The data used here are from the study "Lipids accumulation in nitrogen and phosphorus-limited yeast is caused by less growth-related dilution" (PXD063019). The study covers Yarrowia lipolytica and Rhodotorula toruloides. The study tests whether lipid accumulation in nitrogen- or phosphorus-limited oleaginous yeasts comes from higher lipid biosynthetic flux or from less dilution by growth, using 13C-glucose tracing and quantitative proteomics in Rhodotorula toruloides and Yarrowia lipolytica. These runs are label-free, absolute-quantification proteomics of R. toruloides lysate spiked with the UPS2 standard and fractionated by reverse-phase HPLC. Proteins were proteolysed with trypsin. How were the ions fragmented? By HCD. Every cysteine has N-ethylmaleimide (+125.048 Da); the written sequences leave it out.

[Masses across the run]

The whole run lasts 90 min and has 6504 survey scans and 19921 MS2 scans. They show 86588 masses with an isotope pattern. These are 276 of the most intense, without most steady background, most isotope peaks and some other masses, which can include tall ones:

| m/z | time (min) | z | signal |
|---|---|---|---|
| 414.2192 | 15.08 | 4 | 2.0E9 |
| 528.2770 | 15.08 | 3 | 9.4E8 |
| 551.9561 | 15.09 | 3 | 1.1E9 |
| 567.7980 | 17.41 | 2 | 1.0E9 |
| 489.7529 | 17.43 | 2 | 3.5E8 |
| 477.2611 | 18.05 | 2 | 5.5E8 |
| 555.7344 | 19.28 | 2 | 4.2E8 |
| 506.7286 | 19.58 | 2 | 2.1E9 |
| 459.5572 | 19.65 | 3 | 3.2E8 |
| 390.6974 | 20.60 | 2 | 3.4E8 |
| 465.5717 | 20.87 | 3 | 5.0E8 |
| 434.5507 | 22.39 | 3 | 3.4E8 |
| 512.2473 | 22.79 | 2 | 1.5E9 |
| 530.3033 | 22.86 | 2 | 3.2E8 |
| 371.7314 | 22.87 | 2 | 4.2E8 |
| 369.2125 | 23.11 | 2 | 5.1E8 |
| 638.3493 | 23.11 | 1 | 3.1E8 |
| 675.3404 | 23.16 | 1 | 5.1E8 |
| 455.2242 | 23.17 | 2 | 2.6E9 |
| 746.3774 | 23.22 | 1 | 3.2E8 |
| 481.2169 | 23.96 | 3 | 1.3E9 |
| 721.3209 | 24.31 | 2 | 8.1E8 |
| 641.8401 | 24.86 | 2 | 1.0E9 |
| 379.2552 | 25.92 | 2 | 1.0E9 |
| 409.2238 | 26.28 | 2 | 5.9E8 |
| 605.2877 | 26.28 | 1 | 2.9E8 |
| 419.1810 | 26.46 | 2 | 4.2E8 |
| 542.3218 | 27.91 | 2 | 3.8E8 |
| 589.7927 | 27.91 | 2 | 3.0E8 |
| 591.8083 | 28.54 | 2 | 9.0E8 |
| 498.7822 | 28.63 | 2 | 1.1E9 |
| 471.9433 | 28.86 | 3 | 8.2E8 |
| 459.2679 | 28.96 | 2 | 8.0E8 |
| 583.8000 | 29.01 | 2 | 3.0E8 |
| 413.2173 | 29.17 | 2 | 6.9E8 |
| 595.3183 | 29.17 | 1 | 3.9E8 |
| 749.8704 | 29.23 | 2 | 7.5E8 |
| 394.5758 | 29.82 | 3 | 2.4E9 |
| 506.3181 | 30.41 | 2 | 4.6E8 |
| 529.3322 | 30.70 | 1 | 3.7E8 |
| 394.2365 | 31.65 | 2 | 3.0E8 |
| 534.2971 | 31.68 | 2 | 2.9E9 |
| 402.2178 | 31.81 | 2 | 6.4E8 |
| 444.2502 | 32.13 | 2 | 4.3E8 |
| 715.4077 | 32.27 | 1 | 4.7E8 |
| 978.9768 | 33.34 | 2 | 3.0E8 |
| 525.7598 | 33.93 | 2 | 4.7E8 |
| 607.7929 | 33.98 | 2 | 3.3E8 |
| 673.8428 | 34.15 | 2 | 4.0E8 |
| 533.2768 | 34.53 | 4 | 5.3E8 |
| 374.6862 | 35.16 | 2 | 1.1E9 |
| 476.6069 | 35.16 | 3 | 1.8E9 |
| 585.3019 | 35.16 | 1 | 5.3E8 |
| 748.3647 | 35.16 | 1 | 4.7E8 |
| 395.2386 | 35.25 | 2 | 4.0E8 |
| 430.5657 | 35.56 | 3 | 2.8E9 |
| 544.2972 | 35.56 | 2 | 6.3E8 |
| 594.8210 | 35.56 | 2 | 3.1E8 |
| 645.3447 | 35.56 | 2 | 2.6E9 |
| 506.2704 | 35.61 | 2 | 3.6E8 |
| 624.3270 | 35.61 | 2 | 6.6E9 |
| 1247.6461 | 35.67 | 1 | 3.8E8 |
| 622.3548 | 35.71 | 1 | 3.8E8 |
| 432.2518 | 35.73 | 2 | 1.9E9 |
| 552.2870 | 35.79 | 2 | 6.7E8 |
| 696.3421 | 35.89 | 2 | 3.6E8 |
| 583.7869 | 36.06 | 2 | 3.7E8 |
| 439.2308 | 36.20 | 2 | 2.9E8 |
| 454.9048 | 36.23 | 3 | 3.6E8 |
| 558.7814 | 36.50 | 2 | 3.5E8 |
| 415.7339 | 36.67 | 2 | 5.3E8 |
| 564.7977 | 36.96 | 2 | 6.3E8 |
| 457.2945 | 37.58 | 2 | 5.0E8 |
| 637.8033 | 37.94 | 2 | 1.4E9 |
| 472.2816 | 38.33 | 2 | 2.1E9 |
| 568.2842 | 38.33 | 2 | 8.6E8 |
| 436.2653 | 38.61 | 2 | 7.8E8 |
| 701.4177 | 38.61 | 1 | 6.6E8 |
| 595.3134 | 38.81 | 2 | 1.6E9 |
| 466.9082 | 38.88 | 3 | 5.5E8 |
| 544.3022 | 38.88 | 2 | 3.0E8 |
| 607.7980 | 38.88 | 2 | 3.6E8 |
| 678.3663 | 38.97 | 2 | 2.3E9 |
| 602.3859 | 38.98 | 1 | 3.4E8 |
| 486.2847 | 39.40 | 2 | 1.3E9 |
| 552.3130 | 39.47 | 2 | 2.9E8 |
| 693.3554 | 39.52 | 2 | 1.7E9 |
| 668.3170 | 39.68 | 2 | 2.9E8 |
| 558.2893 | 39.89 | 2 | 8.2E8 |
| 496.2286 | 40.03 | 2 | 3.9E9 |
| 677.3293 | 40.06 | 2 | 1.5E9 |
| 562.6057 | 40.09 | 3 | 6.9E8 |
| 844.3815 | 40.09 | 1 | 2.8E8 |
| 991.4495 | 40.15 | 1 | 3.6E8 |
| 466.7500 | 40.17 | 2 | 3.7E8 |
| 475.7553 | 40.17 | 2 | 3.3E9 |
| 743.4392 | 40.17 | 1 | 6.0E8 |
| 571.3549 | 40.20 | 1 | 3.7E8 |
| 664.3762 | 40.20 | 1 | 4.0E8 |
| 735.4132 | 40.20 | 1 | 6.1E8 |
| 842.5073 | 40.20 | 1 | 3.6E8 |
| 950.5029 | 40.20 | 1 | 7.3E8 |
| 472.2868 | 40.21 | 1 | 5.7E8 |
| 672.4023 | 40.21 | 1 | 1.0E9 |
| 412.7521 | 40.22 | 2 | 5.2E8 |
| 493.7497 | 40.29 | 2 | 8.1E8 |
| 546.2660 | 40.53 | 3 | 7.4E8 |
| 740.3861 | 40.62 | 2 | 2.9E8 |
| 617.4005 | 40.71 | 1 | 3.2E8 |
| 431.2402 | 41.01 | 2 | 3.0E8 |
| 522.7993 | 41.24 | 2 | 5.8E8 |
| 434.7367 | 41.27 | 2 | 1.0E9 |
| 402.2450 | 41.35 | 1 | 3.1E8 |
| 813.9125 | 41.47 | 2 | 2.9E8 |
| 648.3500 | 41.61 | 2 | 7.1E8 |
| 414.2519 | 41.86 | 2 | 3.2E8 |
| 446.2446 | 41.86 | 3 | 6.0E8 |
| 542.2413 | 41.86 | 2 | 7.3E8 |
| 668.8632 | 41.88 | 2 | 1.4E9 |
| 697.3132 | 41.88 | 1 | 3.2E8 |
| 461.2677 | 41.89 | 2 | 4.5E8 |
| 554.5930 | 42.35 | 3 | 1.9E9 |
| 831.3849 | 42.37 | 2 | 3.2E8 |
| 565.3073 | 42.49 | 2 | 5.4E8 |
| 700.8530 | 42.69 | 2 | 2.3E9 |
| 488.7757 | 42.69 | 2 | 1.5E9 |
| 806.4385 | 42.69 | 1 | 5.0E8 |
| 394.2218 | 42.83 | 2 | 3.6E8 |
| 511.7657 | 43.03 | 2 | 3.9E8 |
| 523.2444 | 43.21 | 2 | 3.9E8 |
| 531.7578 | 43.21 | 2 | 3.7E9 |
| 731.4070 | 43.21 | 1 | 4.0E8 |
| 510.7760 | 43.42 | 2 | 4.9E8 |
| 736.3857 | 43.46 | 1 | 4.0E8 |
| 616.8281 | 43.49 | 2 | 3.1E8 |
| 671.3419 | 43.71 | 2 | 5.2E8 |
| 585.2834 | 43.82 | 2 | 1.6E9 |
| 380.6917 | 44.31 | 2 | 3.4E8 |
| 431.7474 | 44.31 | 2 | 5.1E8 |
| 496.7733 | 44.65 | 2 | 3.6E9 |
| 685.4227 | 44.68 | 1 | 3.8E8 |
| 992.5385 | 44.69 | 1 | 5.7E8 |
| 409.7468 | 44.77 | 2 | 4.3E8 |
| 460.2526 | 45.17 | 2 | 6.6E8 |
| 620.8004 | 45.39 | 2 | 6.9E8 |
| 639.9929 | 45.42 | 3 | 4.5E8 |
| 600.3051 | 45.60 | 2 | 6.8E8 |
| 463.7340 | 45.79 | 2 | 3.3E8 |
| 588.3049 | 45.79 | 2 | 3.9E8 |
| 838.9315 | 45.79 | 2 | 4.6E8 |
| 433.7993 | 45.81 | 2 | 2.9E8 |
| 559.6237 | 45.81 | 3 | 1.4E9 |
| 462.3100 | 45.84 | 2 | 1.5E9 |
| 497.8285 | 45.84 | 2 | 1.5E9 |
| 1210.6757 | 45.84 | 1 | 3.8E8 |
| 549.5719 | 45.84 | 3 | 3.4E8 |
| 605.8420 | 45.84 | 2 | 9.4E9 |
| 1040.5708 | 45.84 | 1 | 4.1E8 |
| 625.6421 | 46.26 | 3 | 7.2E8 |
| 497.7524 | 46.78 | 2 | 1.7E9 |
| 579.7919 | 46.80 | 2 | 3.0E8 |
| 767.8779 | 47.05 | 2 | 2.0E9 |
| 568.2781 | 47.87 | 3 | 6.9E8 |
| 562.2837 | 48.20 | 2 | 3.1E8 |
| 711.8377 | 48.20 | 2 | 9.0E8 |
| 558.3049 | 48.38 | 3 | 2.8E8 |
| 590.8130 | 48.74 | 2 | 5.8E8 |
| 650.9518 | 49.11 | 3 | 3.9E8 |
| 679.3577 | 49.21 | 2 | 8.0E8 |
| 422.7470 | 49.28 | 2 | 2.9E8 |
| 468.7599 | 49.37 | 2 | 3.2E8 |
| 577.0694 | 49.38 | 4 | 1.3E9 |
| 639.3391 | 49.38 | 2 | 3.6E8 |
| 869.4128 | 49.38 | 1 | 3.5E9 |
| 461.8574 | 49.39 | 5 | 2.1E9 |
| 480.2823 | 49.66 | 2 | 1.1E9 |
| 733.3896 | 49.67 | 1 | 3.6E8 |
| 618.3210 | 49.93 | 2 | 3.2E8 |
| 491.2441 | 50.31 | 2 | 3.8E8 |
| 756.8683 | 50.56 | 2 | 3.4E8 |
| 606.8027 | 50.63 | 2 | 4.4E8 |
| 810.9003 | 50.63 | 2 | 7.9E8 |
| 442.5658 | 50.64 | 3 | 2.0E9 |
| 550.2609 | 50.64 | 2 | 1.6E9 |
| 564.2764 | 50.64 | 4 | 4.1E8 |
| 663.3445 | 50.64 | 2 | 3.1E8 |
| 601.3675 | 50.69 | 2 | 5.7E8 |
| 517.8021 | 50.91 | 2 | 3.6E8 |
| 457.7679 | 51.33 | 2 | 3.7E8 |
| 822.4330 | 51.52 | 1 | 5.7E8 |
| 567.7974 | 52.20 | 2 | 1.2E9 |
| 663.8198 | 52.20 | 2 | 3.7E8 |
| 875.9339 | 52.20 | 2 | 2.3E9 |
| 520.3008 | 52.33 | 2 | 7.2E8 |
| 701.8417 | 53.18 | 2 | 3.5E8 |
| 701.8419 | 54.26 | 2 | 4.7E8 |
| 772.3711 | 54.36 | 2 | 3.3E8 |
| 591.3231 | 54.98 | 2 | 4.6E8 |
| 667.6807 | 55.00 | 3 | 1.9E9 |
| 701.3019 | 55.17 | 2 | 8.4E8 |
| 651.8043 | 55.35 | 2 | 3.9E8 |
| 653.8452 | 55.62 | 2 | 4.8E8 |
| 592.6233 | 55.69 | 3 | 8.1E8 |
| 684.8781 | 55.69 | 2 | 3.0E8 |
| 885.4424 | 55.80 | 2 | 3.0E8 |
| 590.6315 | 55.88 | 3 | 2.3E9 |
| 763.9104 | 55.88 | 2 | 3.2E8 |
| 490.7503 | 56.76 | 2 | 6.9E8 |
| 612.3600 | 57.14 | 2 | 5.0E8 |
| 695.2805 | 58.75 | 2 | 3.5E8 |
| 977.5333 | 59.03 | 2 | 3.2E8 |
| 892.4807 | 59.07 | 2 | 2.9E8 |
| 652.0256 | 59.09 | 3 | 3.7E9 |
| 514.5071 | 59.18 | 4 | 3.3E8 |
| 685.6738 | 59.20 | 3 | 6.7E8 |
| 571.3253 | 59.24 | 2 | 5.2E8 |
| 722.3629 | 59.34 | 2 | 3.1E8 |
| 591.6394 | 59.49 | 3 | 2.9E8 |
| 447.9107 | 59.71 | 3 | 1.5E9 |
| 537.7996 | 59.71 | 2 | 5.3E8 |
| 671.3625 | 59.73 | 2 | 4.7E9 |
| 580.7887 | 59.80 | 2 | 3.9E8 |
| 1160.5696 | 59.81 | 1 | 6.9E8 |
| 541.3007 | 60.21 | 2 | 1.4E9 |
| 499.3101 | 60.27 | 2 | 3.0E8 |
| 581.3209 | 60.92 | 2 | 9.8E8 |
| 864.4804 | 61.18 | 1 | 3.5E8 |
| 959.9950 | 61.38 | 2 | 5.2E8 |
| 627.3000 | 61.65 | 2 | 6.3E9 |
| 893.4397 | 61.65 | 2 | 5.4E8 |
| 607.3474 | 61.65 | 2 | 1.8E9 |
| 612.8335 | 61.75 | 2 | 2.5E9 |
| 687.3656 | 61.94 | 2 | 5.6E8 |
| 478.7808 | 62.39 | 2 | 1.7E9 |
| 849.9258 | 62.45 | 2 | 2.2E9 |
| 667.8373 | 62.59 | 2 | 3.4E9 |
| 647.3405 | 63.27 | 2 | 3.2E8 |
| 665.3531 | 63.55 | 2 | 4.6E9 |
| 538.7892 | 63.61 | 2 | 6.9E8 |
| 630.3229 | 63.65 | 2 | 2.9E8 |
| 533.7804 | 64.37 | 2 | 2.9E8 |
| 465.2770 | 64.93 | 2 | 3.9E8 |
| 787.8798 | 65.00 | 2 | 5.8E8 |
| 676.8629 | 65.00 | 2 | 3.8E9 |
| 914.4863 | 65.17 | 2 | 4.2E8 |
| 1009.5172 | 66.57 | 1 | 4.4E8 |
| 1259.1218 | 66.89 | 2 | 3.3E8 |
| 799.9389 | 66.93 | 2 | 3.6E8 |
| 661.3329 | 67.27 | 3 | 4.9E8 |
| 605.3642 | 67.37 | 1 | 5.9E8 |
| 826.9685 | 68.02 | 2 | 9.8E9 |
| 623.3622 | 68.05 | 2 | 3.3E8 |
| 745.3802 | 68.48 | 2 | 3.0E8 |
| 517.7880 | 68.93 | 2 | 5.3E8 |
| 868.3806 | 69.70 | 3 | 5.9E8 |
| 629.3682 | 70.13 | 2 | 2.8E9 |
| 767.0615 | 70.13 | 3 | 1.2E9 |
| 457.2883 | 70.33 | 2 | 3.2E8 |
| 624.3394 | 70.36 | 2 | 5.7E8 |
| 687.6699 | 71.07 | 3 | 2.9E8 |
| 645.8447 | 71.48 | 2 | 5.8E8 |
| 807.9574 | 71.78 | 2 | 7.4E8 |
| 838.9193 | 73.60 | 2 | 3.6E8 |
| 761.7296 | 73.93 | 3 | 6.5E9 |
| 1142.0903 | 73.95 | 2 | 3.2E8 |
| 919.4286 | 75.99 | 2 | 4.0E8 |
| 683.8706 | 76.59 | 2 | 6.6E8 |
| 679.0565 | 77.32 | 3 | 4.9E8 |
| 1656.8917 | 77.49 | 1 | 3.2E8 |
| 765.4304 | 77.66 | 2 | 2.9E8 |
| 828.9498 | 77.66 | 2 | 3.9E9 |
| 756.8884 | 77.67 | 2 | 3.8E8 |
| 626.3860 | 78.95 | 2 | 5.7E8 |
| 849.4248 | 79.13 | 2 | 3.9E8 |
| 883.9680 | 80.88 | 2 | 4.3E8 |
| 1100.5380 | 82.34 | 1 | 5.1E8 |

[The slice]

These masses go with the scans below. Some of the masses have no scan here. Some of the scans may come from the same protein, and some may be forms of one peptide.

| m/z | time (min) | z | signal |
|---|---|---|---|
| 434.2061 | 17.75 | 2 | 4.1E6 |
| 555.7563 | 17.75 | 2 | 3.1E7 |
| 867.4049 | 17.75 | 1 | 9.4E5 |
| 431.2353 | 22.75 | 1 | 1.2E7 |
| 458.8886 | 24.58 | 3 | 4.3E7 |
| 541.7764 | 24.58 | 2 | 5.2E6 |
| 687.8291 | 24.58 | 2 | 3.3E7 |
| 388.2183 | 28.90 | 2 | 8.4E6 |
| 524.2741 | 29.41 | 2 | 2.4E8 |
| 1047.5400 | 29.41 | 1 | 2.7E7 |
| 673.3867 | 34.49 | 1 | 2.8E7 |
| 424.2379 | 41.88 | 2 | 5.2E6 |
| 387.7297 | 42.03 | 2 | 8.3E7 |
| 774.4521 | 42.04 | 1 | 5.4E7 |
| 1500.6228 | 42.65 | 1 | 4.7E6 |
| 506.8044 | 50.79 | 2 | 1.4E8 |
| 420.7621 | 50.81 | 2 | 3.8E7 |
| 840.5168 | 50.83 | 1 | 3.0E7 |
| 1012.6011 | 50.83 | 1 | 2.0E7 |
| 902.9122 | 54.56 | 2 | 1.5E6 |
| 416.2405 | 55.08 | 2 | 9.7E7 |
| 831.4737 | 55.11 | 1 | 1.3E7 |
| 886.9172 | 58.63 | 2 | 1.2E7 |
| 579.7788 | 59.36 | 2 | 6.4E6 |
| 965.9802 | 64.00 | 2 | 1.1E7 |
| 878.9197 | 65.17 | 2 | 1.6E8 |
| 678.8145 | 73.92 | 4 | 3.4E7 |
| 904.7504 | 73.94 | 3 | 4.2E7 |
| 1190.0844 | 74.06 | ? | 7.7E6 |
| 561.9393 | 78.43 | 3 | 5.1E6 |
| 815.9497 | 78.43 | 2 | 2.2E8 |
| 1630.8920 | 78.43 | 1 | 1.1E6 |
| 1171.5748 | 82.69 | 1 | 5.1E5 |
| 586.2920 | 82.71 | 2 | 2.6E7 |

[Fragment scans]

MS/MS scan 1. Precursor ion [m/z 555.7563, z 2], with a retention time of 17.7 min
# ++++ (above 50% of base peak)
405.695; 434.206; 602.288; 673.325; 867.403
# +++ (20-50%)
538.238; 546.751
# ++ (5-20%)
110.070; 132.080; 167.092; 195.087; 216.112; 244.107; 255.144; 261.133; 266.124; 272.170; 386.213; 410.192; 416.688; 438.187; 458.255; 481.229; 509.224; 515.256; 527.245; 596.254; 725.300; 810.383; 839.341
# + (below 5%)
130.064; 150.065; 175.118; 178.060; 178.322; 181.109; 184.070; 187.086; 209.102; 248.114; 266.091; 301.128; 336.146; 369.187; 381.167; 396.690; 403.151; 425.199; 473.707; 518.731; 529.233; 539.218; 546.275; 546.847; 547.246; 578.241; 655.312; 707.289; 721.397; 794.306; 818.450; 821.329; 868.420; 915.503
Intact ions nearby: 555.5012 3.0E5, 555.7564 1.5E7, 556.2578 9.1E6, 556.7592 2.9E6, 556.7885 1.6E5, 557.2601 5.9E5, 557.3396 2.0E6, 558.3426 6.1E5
Top candidate: GWGHASENPR (99%)
Source protein: Acetyl-CoA carboxylase (FGENESH: predicted gene_1.238, A0A0K3C6V6)
Matched peaks:
  673.325 y6
  434.206 y8^2
  405.695 y7^2
  602.288 y5
  867.403 y8
  546.751 precursor-H2O^2
  410.192 a4
  438.187 b4
  509.224 b5
  195.087 internal GH
  810.383 y7
  527.245 y9^2
  216.112 a2
  244.107 b2
  110.070 H immonium
  272.170 y2
  167.092 internal GH-CO
  386.213 y3
  481.229 a5
  255.144 y2-NH3
  515.256 y4
  839.341 b8
  266.124 internal GHA
  725.300 b7
  596.254 b6
  425.199 y8-H2O^2
  209.102 internal HA
  518.731 y9-NH3^2
  175.118 y1
  301.128 b3
  821.329 b8-H2O
  655.312 y6-H2O
  547.246 precursor-NH3^2
  369.187 y3-NH3
  396.690 y7-H2O^2
  707.289 b7-H2O
  578.241 b6-H2O
  381.167 internal WGH
  181.109 internal HA-CO

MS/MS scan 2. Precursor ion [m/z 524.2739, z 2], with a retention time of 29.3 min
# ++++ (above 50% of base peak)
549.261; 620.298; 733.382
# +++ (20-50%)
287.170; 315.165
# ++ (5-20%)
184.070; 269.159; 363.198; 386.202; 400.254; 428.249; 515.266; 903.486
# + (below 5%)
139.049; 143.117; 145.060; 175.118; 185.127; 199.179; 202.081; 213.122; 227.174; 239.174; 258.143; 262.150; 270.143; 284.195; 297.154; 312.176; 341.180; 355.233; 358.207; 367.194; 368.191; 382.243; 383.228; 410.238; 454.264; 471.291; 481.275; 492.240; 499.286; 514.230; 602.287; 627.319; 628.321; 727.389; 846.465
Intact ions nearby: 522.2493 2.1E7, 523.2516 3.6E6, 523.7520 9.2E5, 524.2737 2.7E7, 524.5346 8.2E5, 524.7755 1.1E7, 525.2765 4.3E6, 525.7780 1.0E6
Top candidate: GSGLIAGETSR (99%)
Source protein: Acetyl-CoA carboxylase (FGENESH: predicted gene_1.238, A0A0K3C6V6)
Matched peaks:
  620.298 y6
  733.382 y7
  549.261 y5
  287.170 a4
  315.165 b4
  184.070 b3-H2O
  400.254 a5
  428.249 b5
  515.266 precursor-H2O^2
  903.486 y9
  363.198 y3
  471.291 a6
  410.238 b5-H2O
  492.240 y4
  297.154 b4-H2O
  481.275 b6-H2O
  499.286 b6
  367.194 y7^2
  202.081 b3
  846.465 y8
  284.195 internal GLI
  175.118 y1
  355.233 internal GLIA
  199.179 internal LI-CO
  258.143 internal SGL
  185.127 internal IA
  602.287 y6-H2O
  227.174 internal LI
  145.060 b2
  262.150 y2

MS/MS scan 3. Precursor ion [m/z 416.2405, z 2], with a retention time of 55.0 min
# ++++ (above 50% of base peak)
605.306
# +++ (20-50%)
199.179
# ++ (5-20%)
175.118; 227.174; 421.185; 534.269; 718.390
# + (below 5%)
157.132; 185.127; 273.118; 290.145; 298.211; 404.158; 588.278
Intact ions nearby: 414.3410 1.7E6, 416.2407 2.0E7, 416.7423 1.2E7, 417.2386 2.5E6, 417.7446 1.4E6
Top candidate: LLALMDR (99%)
Source protein: Acetyl-CoA carboxylase (FGENESH: predicted gene_1.238, A0A0K3C6V6)
Matched peaks:
  605.306 y5
  199.179 a2
  534.269 y4
  227.174 b2
  718.390 y6
  175.118 y1
  421.185 y3
  298.211 b3
  404.158 y3-NH3
  157.132 internal LA-CO
  185.127 internal LA
  273.118 y2-NH3
  588.278 y5-NH3
  290.145 y2

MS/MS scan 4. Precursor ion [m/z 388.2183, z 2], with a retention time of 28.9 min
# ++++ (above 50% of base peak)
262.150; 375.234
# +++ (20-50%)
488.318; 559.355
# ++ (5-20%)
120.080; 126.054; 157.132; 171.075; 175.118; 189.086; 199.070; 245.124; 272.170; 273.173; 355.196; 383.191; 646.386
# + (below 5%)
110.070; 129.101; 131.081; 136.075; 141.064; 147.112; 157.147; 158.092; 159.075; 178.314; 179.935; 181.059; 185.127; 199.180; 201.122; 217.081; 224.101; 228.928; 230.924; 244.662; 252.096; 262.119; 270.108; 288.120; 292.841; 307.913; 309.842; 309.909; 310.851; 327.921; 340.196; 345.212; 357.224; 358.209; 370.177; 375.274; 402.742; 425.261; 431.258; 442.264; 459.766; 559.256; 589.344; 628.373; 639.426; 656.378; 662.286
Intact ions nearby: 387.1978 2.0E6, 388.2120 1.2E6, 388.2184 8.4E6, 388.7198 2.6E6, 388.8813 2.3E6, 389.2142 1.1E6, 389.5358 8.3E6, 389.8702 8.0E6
Top candidate: ESALLSR (99%)
Source protein: AP-2 complex subunit alpha (FGENESH: predicted gene_8.380, A0A0K3CG15)
Matched peaks:
  375.234 y3
  262.150 y2
  488.318 y4
  559.355 y5
  175.118 y1
  646.386 y6
  157.132 internal AL-CO
  199.070 b2-H2O
  189.086 a2
  245.124 y2-NH3
  383.191 b4-H2O
  357.224 y3-H2O
  244.662 y4^2
  270.108 b3-H2O
  185.127 internal AL
  358.209 y3-NH3
  217.081 b2
  158.092 y1-NH3
  159.075 internal SA
  131.081 internal SA-CO
  288.120 b3
  201.122 internal LS
  141.064 internal SA-H2O
  628.373 y6-H2O

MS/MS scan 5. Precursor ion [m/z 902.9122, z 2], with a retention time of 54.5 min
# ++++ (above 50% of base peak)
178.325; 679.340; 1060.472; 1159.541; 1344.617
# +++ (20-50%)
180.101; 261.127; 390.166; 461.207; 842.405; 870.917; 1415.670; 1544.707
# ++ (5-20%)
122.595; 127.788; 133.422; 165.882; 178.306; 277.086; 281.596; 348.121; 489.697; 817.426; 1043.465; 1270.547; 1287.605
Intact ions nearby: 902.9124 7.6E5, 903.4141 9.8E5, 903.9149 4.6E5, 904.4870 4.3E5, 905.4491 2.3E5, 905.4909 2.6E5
Top candidate: IM[+15.9949]EAGQVW[+31.9898]YPNSSFK (90%)
Source protein: Acetyl-CoA carboxylase (FGENESH: predicted gene_1.238, A0A0K3C6V6)
Matched peaks:
  679.340 y6
  1344.617 y11
  1060.472 y8
  1159.541 y9
  1544.707 y13
  1415.670 y12
  842.405 y7
  261.127 b2
  390.166 b3
  461.207 b4
  870.917 precursor-CH4SO^2
  277.086 internal M[+15.9949]E
  348.121 internal M[+15.9949]EA
  1287.605 y10

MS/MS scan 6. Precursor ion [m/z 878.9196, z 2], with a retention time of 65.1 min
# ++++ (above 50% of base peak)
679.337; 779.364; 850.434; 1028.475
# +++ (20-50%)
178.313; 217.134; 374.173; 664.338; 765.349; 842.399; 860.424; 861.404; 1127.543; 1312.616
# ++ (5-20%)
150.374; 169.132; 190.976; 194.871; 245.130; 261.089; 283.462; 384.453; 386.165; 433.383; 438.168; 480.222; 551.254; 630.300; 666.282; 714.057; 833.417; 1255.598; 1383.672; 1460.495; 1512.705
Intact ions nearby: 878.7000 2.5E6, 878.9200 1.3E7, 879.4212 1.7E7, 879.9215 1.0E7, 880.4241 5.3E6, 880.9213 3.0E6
Top candidate: IMEAGQVWYPNSSFK (99%)
Source protein: Acetyl-CoA carboxylase (FGENESH: predicted gene_1.238, A0A0K3C6V6)
Matched peaks:
  679.337 y6
  1028.475 y8
  842.399 y7
  1127.543 y9
  1312.616 y11
  217.134 a2
  374.173 b3
  1383.672 y12
  245.130 b2
  1255.598 y10
  1512.705 y13
  261.089 internal ME
  386.165 internal EAGQ

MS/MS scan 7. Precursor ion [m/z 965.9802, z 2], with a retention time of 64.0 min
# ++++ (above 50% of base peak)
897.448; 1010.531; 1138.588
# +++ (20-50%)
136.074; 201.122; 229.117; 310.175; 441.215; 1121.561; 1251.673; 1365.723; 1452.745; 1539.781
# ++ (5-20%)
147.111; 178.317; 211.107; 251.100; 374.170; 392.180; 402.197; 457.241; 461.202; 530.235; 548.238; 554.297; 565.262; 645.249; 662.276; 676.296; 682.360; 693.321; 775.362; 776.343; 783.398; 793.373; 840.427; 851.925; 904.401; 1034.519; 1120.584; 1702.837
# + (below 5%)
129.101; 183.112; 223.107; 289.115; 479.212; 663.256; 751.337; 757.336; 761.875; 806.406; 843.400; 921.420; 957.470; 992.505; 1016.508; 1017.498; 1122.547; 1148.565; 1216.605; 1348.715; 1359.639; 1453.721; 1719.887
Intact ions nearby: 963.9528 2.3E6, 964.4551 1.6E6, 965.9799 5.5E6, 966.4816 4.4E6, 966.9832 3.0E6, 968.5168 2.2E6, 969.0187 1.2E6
Top candidate: EVYSSNLQLGGTQIMYK (99%)
Source protein: Acetyl-CoA carboxylase (FGENESH: predicted gene_1.238, A0A0K3C6V6)
Matched peaks:
  897.448 y8
  1010.531 y9
  1138.588 y10
  441.215 y3
  136.074 Y immonium
  1251.673 y11
  310.175 y2
  1121.561 y10-NH3
  1539.781 y14
  1365.723 y12
  1452.745 y13
  201.122 a2
  229.117 b2
  775.362 b7-H2O
  840.427 y7
  793.373 b7
  461.202 b4-H2O
  554.297 y4
  147.111 y1
  1702.837 y15
  374.170 b3-H2O
  1034.519 b9
  682.360 y5
  851.925 y15^2
  904.401 b8-NH3
  776.343 b7-NH3
  548.238 b5-H2O
  402.197 internal SSNL
  392.180 b3
  662.276 b6-H2O
  251.100 internal YS
  783.398 y6
  1120.584 y10-H2O
  211.107 b2-H2O
  479.212 b4
  1016.508 b9-H2O
  1148.565 b11
  129.101 y1-H2O
  289.115 internal SSN
  223.107 internal YS-CO
  663.256 b6-NH3
  761.875 y14-NH3^2
  957.470 precursor-NH3^2
  921.420 b8
  1359.639 b13-H2O

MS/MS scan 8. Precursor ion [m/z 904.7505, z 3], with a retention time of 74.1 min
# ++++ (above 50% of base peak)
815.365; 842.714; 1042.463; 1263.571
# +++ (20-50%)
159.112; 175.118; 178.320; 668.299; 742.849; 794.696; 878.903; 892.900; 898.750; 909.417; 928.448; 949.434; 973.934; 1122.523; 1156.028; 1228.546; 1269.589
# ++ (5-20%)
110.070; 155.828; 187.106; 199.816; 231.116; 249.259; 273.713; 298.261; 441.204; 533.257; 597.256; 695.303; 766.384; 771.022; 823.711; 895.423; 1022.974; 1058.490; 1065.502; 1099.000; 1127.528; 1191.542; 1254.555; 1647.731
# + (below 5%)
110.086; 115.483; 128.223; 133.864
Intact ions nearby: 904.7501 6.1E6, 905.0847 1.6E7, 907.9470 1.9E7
Top candidate: SVGSAGGLHEFADSQFGHIFAYGSDR (99%)
Source protein: Acetyl-CoA carboxylase (FGENESH: predicted gene_1.238, A0A0K3C6V6)
Matched peaks:
  842.714 y24^3
  815.365 y7
  1042.463 y18^2
  1263.571 y24^2
  1156.028 y21^2
  159.112 a2
  928.448 y8
  892.900 b18^2
  742.849 y13^2
  898.750 precursor-H2O^3
  1269.589 y11
  949.434 b19^2
  668.299 y6
  973.934 y17^2
  909.417 y16^2
  1122.523 y10
  1228.546 b13
  175.118 y1
  1127.528 y20^2
  110.070 H immonium
  823.711 y23^3
  1647.731 b17
  1022.974 b20^2
  533.257 y9^2
  187.106 b2
  1058.490 b21^2
  1099.000 y19^2
  1254.555 y24-H2O^2
  895.423 b10
  1065.502 y9
  1191.542 y22^2
  597.256 y5
  766.384 b9
  441.204 b6-H2O

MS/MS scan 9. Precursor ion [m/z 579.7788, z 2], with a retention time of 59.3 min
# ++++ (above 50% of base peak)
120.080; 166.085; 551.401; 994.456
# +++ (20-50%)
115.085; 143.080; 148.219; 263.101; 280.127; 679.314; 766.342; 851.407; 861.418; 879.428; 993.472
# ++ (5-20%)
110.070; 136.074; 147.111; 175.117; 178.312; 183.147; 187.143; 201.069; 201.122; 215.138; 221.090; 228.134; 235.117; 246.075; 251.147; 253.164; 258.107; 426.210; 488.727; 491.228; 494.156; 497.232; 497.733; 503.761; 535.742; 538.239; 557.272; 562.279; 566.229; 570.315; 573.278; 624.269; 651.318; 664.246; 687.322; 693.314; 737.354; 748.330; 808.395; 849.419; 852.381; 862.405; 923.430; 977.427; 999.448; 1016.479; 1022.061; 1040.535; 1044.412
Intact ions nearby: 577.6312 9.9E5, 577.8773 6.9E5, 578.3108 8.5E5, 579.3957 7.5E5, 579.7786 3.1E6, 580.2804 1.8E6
Top candidate: AADGNHISLNF (99%)
Source protein: Acetyl-CoA carboxylase (FGENESH: predicted gene_1.238, A0A0K3C6V6)
Matched peaks:
  120.080 F immonium
  166.085 y1
  993.472 b10
  879.428 b9
  766.342 b8
  679.314 b7
  861.418 b9-H2O
  263.101 y2-NH3
  115.085 a2
  280.127 y2
  143.080 b2
  1016.479 y9
  566.229 b6
  748.330 b8-H2O
  999.448 y9-NH3
  228.134 internal LN
  497.232 b10^2
  651.318 a7
  258.107 b3
  251.147 internal HI
  110.070 H immonium
  535.742 y10-NH3^2
  862.405 b9-NH3
  201.122 internal IS
  488.727 b10-NH3^2

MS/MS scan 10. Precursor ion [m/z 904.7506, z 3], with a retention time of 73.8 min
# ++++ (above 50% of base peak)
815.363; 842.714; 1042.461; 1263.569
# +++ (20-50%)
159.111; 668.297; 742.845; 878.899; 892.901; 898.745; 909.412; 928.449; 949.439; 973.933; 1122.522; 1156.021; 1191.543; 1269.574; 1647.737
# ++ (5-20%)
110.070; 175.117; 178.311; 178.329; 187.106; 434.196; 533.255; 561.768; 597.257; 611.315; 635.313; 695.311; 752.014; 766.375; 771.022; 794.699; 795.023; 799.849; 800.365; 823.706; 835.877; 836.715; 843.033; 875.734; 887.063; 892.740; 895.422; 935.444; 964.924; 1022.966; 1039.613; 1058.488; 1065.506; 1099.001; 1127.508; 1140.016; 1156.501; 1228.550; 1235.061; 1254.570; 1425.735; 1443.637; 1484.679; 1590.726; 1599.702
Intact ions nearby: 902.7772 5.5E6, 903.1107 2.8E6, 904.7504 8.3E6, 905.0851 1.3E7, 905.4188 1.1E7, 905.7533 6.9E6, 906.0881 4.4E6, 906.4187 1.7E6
The same precursor as scan 8 and at about the same time. Shared peaks include that scan's y18^2, y19^2, y20^2, y21^2, y22^2, y23^3, y24^2 and y24^3.
Top candidate: SVGSAGGLHEFADSQFGHIFAYGSDR (99%)
Source protein: Acetyl-CoA carboxylase (FGENESH: predicted gene_1.238, A0A0K3C6V6)
Matched peaks:
  842.714 y24^3
  815.363 y7
  1042.461 y18^2
  1263.569 y24^2
  928.449 y8
  1156.021 y21^2
  898.745 precursor-H2O^3
  159.111 a2
  892.901 b18^2
  742.845 y13^2
  1269.574 b25^2
  973.933 y17^2
  1122.522 y10
  909.412 y16^2
  668.297 y6
  1191.543 y22^2
  949.439 b19^2
  1647.737 b17
  823.706 y23^3
  110.070 H immonium
  175.117 y1
  1228.550 b13
  1127.508 y20^2
  434.196 y4
  597.257 y5
  533.255 y9^2
  187.106 b2
  1058.488 b21^2
  1099.001 y19^2
  1065.506 y9
  875.734 y25^3
  561.768 y10^2
  1235.061 y23^2
  1443.637 b15
  766.375 b9
  1484.679 y13
  1022.966 b20^2
  800.365 y14^2
  895.422 b10
  1590.726 b16
  835.877 y15^2
  1140.016 b22^2
  1254.570 y24-H2O^2
  1599.702 y14
  611.315 b8-H2O
  964.924 y17-H2O^2

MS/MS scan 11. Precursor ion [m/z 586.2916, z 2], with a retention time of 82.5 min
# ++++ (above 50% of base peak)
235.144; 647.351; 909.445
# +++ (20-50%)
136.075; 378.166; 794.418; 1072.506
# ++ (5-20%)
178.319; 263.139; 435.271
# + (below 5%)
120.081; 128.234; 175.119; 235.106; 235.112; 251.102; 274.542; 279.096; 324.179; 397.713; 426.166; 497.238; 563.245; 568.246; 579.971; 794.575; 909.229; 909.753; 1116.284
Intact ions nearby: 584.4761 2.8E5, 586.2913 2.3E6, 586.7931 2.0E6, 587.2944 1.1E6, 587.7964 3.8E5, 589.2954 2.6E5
Top candidate: VYDFPDLFR (99%)
Source protein: Acetyl-CoA carboxylase (FGENESH: predicted gene_1.238, A0A0K3C6V6)
Matched peaks:
  909.445 y7
  647.351 y5
  235.144 a2
  794.418 y6
  136.075 Y immonium
  378.166 b3
  1072.506 y8
  263.139 b2
  435.271 y3
  120.081 F immonium
  279.096 internal YD
  397.713 y6^2
  175.119 y1
  251.102 internal YD-CO
  324.179 y5^2
  426.166 internal YDF

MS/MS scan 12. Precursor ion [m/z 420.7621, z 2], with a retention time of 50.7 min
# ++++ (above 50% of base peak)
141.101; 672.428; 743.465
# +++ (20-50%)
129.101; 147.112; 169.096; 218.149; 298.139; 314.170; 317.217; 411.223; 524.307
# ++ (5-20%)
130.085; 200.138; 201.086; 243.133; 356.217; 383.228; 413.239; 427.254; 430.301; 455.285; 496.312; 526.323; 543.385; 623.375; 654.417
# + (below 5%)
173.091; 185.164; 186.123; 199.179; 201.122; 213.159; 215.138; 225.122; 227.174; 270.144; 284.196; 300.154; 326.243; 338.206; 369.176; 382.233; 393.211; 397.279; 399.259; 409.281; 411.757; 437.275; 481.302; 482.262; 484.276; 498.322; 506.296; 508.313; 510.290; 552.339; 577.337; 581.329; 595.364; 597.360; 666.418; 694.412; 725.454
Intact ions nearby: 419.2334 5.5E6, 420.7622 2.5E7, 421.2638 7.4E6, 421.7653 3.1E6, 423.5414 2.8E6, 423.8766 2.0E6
Top candidate: PAELLVAK (99%)
Source protein: Acetyl-CoA carboxylase (FGENESH: predicted gene_1.238, A0A0K3C6V6)
Matched peaks:
  743.465 y7
  672.428 y6
  141.101 a2
  218.149 y2
  169.096 b2
  298.139 b3
  411.223 b4
  147.112 y1
  524.307 b5
  129.101 y1-H2O
  317.217 y3
  314.170 internal AEL
  543.385 y5
  427.254 internal AELL
  130.085 y1-NH3
  356.217 internal ELL
  430.301 y4
  496.312 a5
  243.133 internal EL
  623.375 b6
  200.138 y2-H2O
  383.228 a4
  201.086 internal AE
  654.417 y6-H2O
  455.285 internal ELLV
  227.174 internal LL
  338.206 internal ELL-H2O
  326.243 internal LLV
  215.138 internal EL-CO
  506.296 b5-H2O
  270.144 a3
  411.757 precursor-H2O^2
  201.122 y2-NH3
  725.454 y7-H2O
  213.159 internal LV
  397.279 internal LLVA
  199.179 internal LL-CO
  185.164 internal LV-CO
  694.412 b7
  393.211 b4-H2O
  284.196 internal LVA
  225.122 internal EL-H2O
  173.091 internal AE-CO
  666.418 a7

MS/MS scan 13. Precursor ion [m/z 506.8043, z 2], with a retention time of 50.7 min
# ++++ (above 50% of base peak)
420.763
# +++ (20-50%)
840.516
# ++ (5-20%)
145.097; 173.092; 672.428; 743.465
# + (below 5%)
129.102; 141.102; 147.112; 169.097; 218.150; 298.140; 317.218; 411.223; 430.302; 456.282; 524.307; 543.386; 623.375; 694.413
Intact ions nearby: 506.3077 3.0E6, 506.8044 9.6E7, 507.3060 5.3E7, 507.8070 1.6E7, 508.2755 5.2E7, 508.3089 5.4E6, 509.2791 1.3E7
Relative to scan 12, the neutral mass is about 172.08 Da heavier. The two peak together, so the shorter may have broken off the longer in the ion source. Recurring here: that scan's y1, y2, y3, y4, y5, y6 and y7.
Top candidate: TAPAELLVAK (99%)
Source protein: Acetyl-CoA carboxylase (FGENESH: predicted gene_1.238, A0A0K3C6V6)
Matched peaks:
  420.763 y8^2
  840.516 y8
  145.097 a2
  743.465 y7
  672.428 y6
  173.092 b2
  169.097 internal AP
  524.307 internal PAELL
  141.102 internal AP-CO
  623.375 internal PAELLV
  298.140 internal PAE
  218.150 y2
  411.223 internal PAEL
  543.386 y5
  147.112 y1
  317.218 y3
  456.282 y9^2
  430.302 y4
  129.102 y1-H2O

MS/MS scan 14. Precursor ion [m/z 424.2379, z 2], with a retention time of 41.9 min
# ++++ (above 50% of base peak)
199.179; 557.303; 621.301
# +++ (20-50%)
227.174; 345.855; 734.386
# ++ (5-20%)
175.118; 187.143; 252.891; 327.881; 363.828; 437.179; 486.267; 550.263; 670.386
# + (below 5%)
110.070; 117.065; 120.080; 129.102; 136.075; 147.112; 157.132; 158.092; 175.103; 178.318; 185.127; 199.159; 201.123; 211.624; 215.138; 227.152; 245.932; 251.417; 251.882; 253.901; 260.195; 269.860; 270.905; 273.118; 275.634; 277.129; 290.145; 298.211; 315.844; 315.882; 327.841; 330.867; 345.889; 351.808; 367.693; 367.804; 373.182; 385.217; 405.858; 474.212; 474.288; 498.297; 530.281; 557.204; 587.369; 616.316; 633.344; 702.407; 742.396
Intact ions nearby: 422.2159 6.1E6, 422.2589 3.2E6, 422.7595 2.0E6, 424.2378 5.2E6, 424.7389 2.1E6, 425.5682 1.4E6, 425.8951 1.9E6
Compared with scan 3, this peptide measures about 15.99 Da heavier. The peaks in common include scan 3's b2, b3, y1 and y2. Moved by the same mass: that scan's y3 to 437.179, y4 to 550.263, y5 to 621.301, y6 to 734.386.
Top candidate: LLALM[+15.9949]DR (99%)
Source protein: Acetyl-CoA carboxylase (FGENESH: predicted gene_1.238, A0A0K3C6V6)
Matched peaks:
  621.301 y5
  199.179 a2
  557.303 y5-CH4SO
  227.174 b2
  734.386 y6
  550.263 y4
  175.118 y1
  670.386 y6-CH4SO
  437.179 y3
  486.267 y4-CH4SO
  298.211 b3
  157.132 internal LA-CO
  185.127 internal LA
  290.145 y2
  367.693 y6^2
  373.182 y3-CH4SO
  275.634 y4^2
  158.092 y1-NH3
  273.118 y2-NH3

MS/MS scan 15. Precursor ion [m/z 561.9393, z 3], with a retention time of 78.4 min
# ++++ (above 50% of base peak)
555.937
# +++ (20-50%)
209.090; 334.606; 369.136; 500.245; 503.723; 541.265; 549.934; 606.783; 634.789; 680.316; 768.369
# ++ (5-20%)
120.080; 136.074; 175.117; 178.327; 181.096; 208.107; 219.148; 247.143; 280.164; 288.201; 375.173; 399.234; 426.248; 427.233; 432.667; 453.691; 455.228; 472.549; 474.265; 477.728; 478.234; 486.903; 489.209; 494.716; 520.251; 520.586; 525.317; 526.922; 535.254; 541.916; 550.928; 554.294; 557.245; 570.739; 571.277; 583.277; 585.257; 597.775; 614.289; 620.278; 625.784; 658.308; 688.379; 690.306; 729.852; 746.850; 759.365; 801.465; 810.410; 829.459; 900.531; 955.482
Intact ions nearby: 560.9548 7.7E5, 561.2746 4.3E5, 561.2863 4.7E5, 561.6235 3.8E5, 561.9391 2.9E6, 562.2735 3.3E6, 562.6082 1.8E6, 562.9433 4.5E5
Top candidate: QPVFVYIVPNGELR and an iron(III) ion in place of three protons (+52.911 Da), position not fixed by the fragments (40%)
Source protein: Acetyl-CoA carboxylase (FGENESH: predicted gene_1.238, A0A0K3C6V6), if the peptide is right
Matched peaks:
  555.937 precursor-H2O^3
  606.783 y10^2
  209.090 b2-NH3
  680.316 y11^2
  120.080 F immonium
  455.228 b4-NH3
  208.107 b2-H2O
  288.201 y2
  486.903 y12^3
  554.294 b5-NH3
  729.852 y12^2
  136.074 Y immonium
  829.459 b7-H2O
  175.117 y1
  597.775 y10-H2O^2
  557.245 y9^2

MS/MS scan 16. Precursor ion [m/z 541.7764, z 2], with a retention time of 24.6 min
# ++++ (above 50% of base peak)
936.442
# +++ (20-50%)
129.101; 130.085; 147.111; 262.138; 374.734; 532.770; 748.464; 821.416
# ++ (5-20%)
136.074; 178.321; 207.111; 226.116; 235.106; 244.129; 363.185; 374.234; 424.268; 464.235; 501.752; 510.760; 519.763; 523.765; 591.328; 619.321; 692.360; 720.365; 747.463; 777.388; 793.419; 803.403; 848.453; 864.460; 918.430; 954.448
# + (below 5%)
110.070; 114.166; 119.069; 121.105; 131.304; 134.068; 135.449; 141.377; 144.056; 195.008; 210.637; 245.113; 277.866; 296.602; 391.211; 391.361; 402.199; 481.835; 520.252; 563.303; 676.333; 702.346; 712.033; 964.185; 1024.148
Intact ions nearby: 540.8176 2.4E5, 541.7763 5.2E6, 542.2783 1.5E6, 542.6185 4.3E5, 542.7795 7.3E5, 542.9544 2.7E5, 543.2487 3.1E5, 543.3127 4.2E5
Top candidate: AYREVTTDK (99%)
Source protein: Acetyl-CoA carboxylase (FGENESH: predicted gene_1.238, A0A0K3C6V6)
Matched peaks:
  936.442 b8
  147.111 y1
  532.770 precursor-H2O^2
  262.138 y2
  129.101 y1-H2O
  821.416 b7
  130.085 y1-NH3
  720.365 b6
  235.106 b2
  619.321 b5
  207.111 a2
  464.235 y4
  803.403 b7-H2O
  363.185 y3
  793.419 a7
  136.074 Y immonium
  591.328 a5
  244.129 y2-H2O
  918.430 b8-H2O
  848.453 y7
  520.252 b4
  391.211 b3
  563.303 y5
  245.113 y2-NH3
  702.346 b6-H2O
  402.199 b7-H2O^2

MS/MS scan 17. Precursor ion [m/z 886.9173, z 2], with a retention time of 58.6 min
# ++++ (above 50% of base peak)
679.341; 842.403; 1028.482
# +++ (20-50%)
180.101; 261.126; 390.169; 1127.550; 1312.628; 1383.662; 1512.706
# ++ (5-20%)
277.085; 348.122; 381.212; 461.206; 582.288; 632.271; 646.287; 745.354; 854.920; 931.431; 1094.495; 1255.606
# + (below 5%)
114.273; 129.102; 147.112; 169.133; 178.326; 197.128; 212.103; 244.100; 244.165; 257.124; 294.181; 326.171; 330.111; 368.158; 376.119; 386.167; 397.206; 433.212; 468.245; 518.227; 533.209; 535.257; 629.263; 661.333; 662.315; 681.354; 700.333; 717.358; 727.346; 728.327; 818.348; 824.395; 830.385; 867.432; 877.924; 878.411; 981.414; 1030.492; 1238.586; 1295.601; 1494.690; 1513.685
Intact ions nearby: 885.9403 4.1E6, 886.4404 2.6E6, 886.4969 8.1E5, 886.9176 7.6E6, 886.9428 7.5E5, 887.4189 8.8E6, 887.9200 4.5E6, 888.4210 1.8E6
Relative to scan 6, this peptide measures about 16.00 Da heavier. Shared peaks include scan 6's y6, y7, y8, y9, y10, y11, y12 and y13. Moved by the same mass: scan 6's b2 to 261.126, b3 to 390.169.
Top candidate: IM[+15.9949]EAGQVWYPNSSFK (99%)
Source protein: Acetyl-CoA carboxylase (FGENESH: predicted gene_1.238, A0A0K3C6V6)
Matched peaks:
  679.341 y6
  1028.482 y8
  842.403 y7
  1312.628 y11
  1127.550 y9
  1512.706 y13
  261.126 b2
  390.169 b3
  1383.662 y12
  745.354 b7
  461.206 b4
  854.920 precursor-CH4SO^2
  1255.606 y10
  646.287 b6
  1094.495 b9
  277.085 internal M[+15.9949]E
  348.122 internal M[+15.9949]EA
  582.288 y5
  931.431 b8
  381.212 y3
  468.245 y4
  197.128 b2-CH4SO
  386.167 internal EAGQ
  681.354 b7-CH4SO
  1295.601 y11-NH3
  661.333 y6-H2O
  1030.492 b9-CH4SO
  717.358 a7
  326.171 b3-CH4SO
  1238.586 y10-NH3
  294.181 y2
  1494.690 y13-H2O
  728.327 b7-NH3
  824.395 y7-H2O
  518.227 b5
  257.124 internal AGQ
  629.263 b6-NH3
  662.315 y6-NH3
  129.102 y1-H2O
  147.112 y1
  878.411 precursor-NH3^2
  727.346 b7-H2O
  330.111 internal M[+15.9949]EA-H2O
  433.212 a4
  397.206 b4-CH4SO
  867.432 b8-CH4SO
  212.103 internal PN

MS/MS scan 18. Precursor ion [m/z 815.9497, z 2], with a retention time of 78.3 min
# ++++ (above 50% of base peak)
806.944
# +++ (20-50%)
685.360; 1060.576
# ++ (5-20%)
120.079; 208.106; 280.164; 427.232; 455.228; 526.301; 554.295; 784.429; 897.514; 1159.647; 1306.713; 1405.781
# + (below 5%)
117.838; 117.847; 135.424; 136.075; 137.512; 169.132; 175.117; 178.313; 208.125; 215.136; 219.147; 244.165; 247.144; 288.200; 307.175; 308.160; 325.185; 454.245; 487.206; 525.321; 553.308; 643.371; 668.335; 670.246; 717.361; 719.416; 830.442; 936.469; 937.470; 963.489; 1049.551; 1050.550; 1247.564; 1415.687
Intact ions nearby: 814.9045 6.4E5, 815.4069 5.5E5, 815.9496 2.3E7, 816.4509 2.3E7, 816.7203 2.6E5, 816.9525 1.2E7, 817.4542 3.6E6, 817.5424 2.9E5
Top candidate: QPVFVYIVPNGELR (99%)
Source protein: Acetyl-CoA carboxylase (FGENESH: predicted gene_1.238, A0A0K3C6V6)
Matched peaks:
  806.944 precursor-H2O^2
  1060.576 y9
  685.360 y6
  784.429 y7
  897.514 y8
  1159.647 y10
  554.295 b5-NH3
  1306.713 y11
  455.228 b4-NH3
  1405.781 y12
  208.106 b2-H2O
  120.079 F immonium
  717.361 b6-NH3
  325.185 b3
  219.147 internal VF-CO
  288.200 y2
  454.245 b4-H2O
  308.160 b3-NH3
  247.144 internal VF
  668.335 y6-NH3
  830.442 b7-NH3
  175.117 y1
  553.308 b5-H2O
  136.075 Y immonium
  307.175 b3-H2O
  719.416 internal PVFVYI

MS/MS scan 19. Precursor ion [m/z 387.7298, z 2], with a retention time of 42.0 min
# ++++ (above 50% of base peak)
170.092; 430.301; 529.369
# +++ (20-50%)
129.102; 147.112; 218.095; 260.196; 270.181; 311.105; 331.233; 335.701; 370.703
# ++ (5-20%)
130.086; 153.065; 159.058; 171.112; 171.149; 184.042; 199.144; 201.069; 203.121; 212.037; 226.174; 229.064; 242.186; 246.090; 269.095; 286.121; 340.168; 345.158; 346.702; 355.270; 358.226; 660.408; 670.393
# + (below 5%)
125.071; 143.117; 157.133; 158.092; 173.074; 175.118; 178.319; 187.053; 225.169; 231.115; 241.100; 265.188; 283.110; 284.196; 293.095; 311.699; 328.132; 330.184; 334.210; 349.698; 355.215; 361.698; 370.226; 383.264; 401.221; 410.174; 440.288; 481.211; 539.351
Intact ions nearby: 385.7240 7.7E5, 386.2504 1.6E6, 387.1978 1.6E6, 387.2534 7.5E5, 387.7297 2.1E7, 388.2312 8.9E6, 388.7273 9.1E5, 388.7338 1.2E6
Top candidate: NMVVALK (99%)
Source protein: Acetyl-CoA carboxylase (FGENESH: predicted gene_1.238, A0A0K3C6V6)
Matched peaks:
  430.301 y4
  529.369 y5
  218.095 a2
  331.233 y3
  260.196 y2
  147.112 y1
  270.181 internal VVA
  129.102 y1-H2O
  246.090 b2
  229.064 b2-NH3
  660.408 y6
  130.086 y1-NH3
  345.158 b3
  199.144 internal VV
  171.112 internal VA
  203.121 internal MV-CO
  171.149 internal VV-CO
  242.186 y2-H2O
  383.264 internal VVAL
  284.196 internal VAL
  401.221 internal MVVA
  231.115 internal MV
  265.188 y5^2
  328.132 b3-NH3
  330.184 internal MVV
  143.117 internal VA-CO

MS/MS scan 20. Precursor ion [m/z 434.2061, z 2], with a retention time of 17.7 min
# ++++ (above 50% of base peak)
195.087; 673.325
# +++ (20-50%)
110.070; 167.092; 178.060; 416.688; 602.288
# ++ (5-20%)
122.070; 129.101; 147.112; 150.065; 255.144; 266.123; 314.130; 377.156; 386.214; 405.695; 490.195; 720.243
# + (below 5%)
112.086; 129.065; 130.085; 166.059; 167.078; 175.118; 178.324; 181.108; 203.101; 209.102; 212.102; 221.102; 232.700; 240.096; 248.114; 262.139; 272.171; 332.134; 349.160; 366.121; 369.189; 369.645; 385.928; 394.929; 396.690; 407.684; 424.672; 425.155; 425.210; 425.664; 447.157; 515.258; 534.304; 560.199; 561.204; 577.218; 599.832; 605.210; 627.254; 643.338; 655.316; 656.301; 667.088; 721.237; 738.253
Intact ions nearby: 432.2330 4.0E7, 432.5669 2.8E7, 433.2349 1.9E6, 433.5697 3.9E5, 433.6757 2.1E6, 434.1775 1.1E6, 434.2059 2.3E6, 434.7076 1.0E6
Against scan 1, the neutral mass is about 243.10 Da lighter. The two peak together, so the shorter may have broken off the longer in the ion source. Shared peaks include scan 1's y1, y2, y3, y4, y5, y6 and y7^2. Moved by the same mass: scan 1's b4 to 195.087 (b2 here), b5 to 266.123 (b3 here).
Top candidate: GHASENPR (99%)
Source protein: Acetyl-CoA carboxylase (FGENESH: predicted gene_1.238, A0A0K3C6V6)
Matched peaks:
  673.325 y6
  195.087 b2
  602.288 y5
  167.092 a2
  110.070 H immonium
  405.695 y7^2
  266.123 b3
  255.144 y2-NH3
  386.214 y3
  175.118 y1
  515.258 y4
  248.114 b3-H2O
  272.171 y2
  655.316 y6-H2O
  396.690 y7-H2O^2
  369.189 y3-NH3
  656.301 y6-NH3
  212.102 internal NP
  209.102 internal HA
  112.086 R-NH3 immonium
  181.108 internal HA-CO

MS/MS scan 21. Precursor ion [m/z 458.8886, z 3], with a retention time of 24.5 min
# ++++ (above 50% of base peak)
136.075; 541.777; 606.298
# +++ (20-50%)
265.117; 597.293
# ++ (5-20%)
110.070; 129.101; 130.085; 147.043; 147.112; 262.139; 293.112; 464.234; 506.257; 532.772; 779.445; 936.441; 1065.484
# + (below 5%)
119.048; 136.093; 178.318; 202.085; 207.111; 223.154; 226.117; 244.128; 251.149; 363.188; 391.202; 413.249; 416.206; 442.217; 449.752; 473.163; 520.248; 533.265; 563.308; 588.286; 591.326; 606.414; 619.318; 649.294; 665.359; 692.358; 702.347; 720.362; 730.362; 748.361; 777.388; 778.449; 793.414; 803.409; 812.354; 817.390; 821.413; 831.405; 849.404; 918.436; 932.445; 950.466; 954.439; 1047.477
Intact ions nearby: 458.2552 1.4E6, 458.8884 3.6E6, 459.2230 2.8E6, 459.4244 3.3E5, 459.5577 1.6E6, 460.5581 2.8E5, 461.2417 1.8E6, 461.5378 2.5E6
Against scan 16, the neutral mass is about 292.11 Da heavier. The two peak together, so the shorter may have broken off the longer in the ion source. Shared peaks include scan 16's y1, y2, y3, y4 and y5. Shifted by that mass: that scan's b4 to 812.354 (b6 here).
Top candidate: YEAYREVTTDK (99%)
Source protein: Acetyl-CoA carboxylase (FGENESH: predicted gene_1.238, A0A0K3C6V6)
Matched peaks:
  541.777 y9^2
  136.075 Y immonium
  606.298 y10^2
  265.117 a2
  597.293 y10-H2O^2
  147.112 y1
  293.112 b2
  129.101 y1-H2O
  506.257 y8^2
  130.085 y1-NH3
  262.139 y2
  532.772 y9-H2O^2
  464.234 y4
  363.188 y3
  563.308 y5
  812.354 b6
  244.128 y2-H2O
  533.265 y9-NH3^2
  416.206 y7-NH3^2
  520.248 internal EAYR

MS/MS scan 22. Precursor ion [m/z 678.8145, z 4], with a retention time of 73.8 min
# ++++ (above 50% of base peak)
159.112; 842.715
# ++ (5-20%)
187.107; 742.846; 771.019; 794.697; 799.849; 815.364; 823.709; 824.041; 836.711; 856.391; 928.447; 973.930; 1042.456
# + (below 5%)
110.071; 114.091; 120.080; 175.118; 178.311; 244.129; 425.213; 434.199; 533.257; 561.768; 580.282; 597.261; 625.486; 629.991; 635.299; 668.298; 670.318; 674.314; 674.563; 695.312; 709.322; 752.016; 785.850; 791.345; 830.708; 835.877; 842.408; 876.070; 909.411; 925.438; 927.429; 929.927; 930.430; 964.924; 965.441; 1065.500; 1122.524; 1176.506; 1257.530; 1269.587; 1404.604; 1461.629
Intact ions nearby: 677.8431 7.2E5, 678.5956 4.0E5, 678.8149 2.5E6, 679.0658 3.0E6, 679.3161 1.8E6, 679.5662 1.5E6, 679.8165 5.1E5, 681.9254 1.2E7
The same neutral mass as scan 8, at another charge and at about the same time. Recurring here: that scan's y10, y11, y13^2, y16^2, y17^2, y18^2, y23^3 and y24^3.
Top candidate: SVGSAGGLHEFADSQFGHIFAYGSDR (99%)
Source protein: Acetyl-CoA carboxylase (FGENESH: predicted gene_1.238, A0A0K3C6V6)
Matched peaks:
  842.715 y24^3
  159.112 a2
  815.364 y7
  187.107 b2
  824.041 y23^3 iso1
  794.697 y22^3
  1042.456 y18^2
  771.019 y21^3
  928.447 y8
  823.709 y23^3
  973.930 y17^2
  742.846 y13^2
  668.298 y6
  909.411 y16^2
  695.312 y18^3
  110.071 H immonium
  175.118 y1
  1122.524 y10
  597.261 y5
  533.257 y9^2
  674.563 precursor-NH3^4
  434.199 y4
  1269.587 y11
  120.080 F immonium
  635.299 y11^2
  561.768 y10^2
  244.129 b3
  835.877 y15^2
  1065.500 y9
  752.016 y20^3
  674.314 precursor-H2O^4
  791.345 y14-H2O^2
  964.924 y17-H2O^2

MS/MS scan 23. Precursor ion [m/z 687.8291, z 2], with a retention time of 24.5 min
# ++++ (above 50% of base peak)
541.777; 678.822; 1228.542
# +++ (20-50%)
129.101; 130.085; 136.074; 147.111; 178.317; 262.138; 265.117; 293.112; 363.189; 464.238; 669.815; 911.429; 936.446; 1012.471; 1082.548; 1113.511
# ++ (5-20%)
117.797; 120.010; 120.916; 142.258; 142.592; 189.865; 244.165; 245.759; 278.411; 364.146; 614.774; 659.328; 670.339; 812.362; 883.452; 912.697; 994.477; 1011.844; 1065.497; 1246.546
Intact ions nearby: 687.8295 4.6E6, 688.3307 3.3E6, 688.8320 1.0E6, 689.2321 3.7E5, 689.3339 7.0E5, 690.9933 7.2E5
Same neutral mass as scan 21, in a different charge state and at about the same time. The peaks in common include scan 21's b2, b6, y1, y2, y3, y4 and y9^2.
Top candidate: YEAYREVTTDK (99%)
Source protein: Acetyl-CoA carboxylase (FGENESH: predicted gene_1.238, A0A0K3C6V6)
Matched peaks:
  1228.542 b10
  678.822 precursor-H2O^2
  541.777 y9^2
  147.111 y1
  1082.548 y9
  1012.471 b8
  136.074 Y immonium
  911.429 b7
  262.138 y2
  293.112 b2
  265.117 a2
  1113.511 b9
  129.101 y1-H2O
  363.189 y3
  130.085 y1-NH3
  464.238 y4
  994.477 b8-H2O
  812.362 b6
  364.146 b3
  614.774 b10^2

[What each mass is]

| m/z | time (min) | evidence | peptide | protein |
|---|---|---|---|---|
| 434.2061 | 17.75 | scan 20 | GHASENPR | Acetyl-CoA carboxylase (A0A0K3C6V6) |
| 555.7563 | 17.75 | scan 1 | GWGHASENPR | Acetyl-CoA carboxylase (A0A0K3C6V6) |
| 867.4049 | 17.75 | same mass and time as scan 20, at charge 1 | GHASENPR | Acetyl-CoA carboxylase (A0A0K3C6V6) |
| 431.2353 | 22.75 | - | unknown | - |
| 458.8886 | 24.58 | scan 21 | YEAYREVTTDK | Acetyl-CoA carboxylase (A0A0K3C6V6) |
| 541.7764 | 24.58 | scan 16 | AYREVTTDK | Acetyl-CoA carboxylase (A0A0K3C6V6) |
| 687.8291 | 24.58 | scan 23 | YEAYREVTTDK | Acetyl-CoA carboxylase (A0A0K3C6V6) |
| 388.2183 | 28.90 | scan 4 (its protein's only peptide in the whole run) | ESALLSR | AP-2 complex subunit alpha (A0A0K3CG15) (rests on one peptide) |
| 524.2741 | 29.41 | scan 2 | GSGLIAGETSR | Acetyl-CoA carboxylase (A0A0K3C6V6) |
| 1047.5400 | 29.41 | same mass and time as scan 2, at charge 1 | GSGLIAGETSR | Acetyl-CoA carboxylase (A0A0K3C6V6) |
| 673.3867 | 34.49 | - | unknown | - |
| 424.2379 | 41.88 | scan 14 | LLALM[+15.9949]DR | Acetyl-CoA carboxylase (A0A0K3C6V6) |
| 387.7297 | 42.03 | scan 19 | NMVVALK | Acetyl-CoA carboxylase (A0A0K3C6V6) |
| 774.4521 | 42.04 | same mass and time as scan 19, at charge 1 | NMVVALK | Acetyl-CoA carboxylase (A0A0K3C6V6) |
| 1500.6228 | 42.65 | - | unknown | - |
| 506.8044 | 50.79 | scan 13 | TAPAELLVAK | Acetyl-CoA carboxylase (A0A0K3C6V6) |
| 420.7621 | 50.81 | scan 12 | PAELLVAK | Acetyl-CoA carboxylase (A0A0K3C6V6) |
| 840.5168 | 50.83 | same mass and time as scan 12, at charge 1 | PAELLVAK | Acetyl-CoA carboxylase (A0A0K3C6V6) |
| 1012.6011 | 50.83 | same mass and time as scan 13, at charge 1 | TAPAELLVAK | Acetyl-CoA carboxylase (A0A0K3C6V6) |
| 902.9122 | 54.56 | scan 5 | IM[+15.9949]EAGQVW[+31.9898]YPNSSFK | Acetyl-CoA carboxylase (A0A0K3C6V6) |
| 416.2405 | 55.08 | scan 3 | LLALMDR | Acetyl-CoA carboxylase (A0A0K3C6V6) |
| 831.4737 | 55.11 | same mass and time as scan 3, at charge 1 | LLALMDR | Acetyl-CoA carboxylase (A0A0K3C6V6) |
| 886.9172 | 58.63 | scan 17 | IM[+15.9949]EAGQVWYPNSSFK | Acetyl-CoA carboxylase (A0A0K3C6V6) |
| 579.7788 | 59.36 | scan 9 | AADGNHISLNF | Acetyl-CoA carboxylase (A0A0K3C6V6) |
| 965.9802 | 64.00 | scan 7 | EVYSSNLQLGGTQIMYK | Acetyl-CoA carboxylase (A0A0K3C6V6) |
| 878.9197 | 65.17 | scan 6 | IMEAGQVWYPNSSFK | Acetyl-CoA carboxylase (A0A0K3C6V6) |
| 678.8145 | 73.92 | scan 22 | SVGSAGGLHEFADSQFGHIFAYGSDR | Acetyl-CoA carboxylase (A0A0K3C6V6) |
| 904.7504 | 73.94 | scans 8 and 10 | SVGSAGGLHEFADSQFGHIFAYGSDR | Acetyl-CoA carboxylase (A0A0K3C6V6) |
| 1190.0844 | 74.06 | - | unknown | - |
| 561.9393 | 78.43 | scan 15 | QPVFVYIVPNGELR plus an iron(III) ion in place of three protons (+52.911 Da), site not determined (only a guess) | Acetyl-CoA carboxylase (A0A0K3C6V6), if the peptide is right |
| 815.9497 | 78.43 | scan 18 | QPVFVYIVPNGELR | Acetyl-CoA carboxylase (A0A0K3C6V6) |
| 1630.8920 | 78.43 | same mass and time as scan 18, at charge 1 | QPVFVYIVPNGELR | Acetyl-CoA carboxylase (A0A0K3C6V6) |
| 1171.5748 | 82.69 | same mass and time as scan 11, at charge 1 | VYDFPDLFR | Acetyl-CoA carboxylase (A0A0K3C6V6) |
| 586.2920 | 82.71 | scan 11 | VYDFPDLFR | Acetyl-CoA carboxylase (A0A0K3C6V6) |

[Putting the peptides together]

- Scans 1, 2, 3, 5, 6, 7, 8, 9, 10, 11, 12, 13, 14, 16, 17, 18, 19, 20, 21, 22 and 23: 15 peptides of Acetyl-CoA carboxylase (FGENESH: predicted gene_1.238, A0A0K3C6V6). These scans cover residues 150-159, 491-516, 522-528, 1383-1393, 1457-1467, 1511-1519, 1532-1541, 1707-1717, 1769-1785, 1919-1933, 1984-1997 and 2042-2048 of its 2233 residues. Scan 15 may belong here too.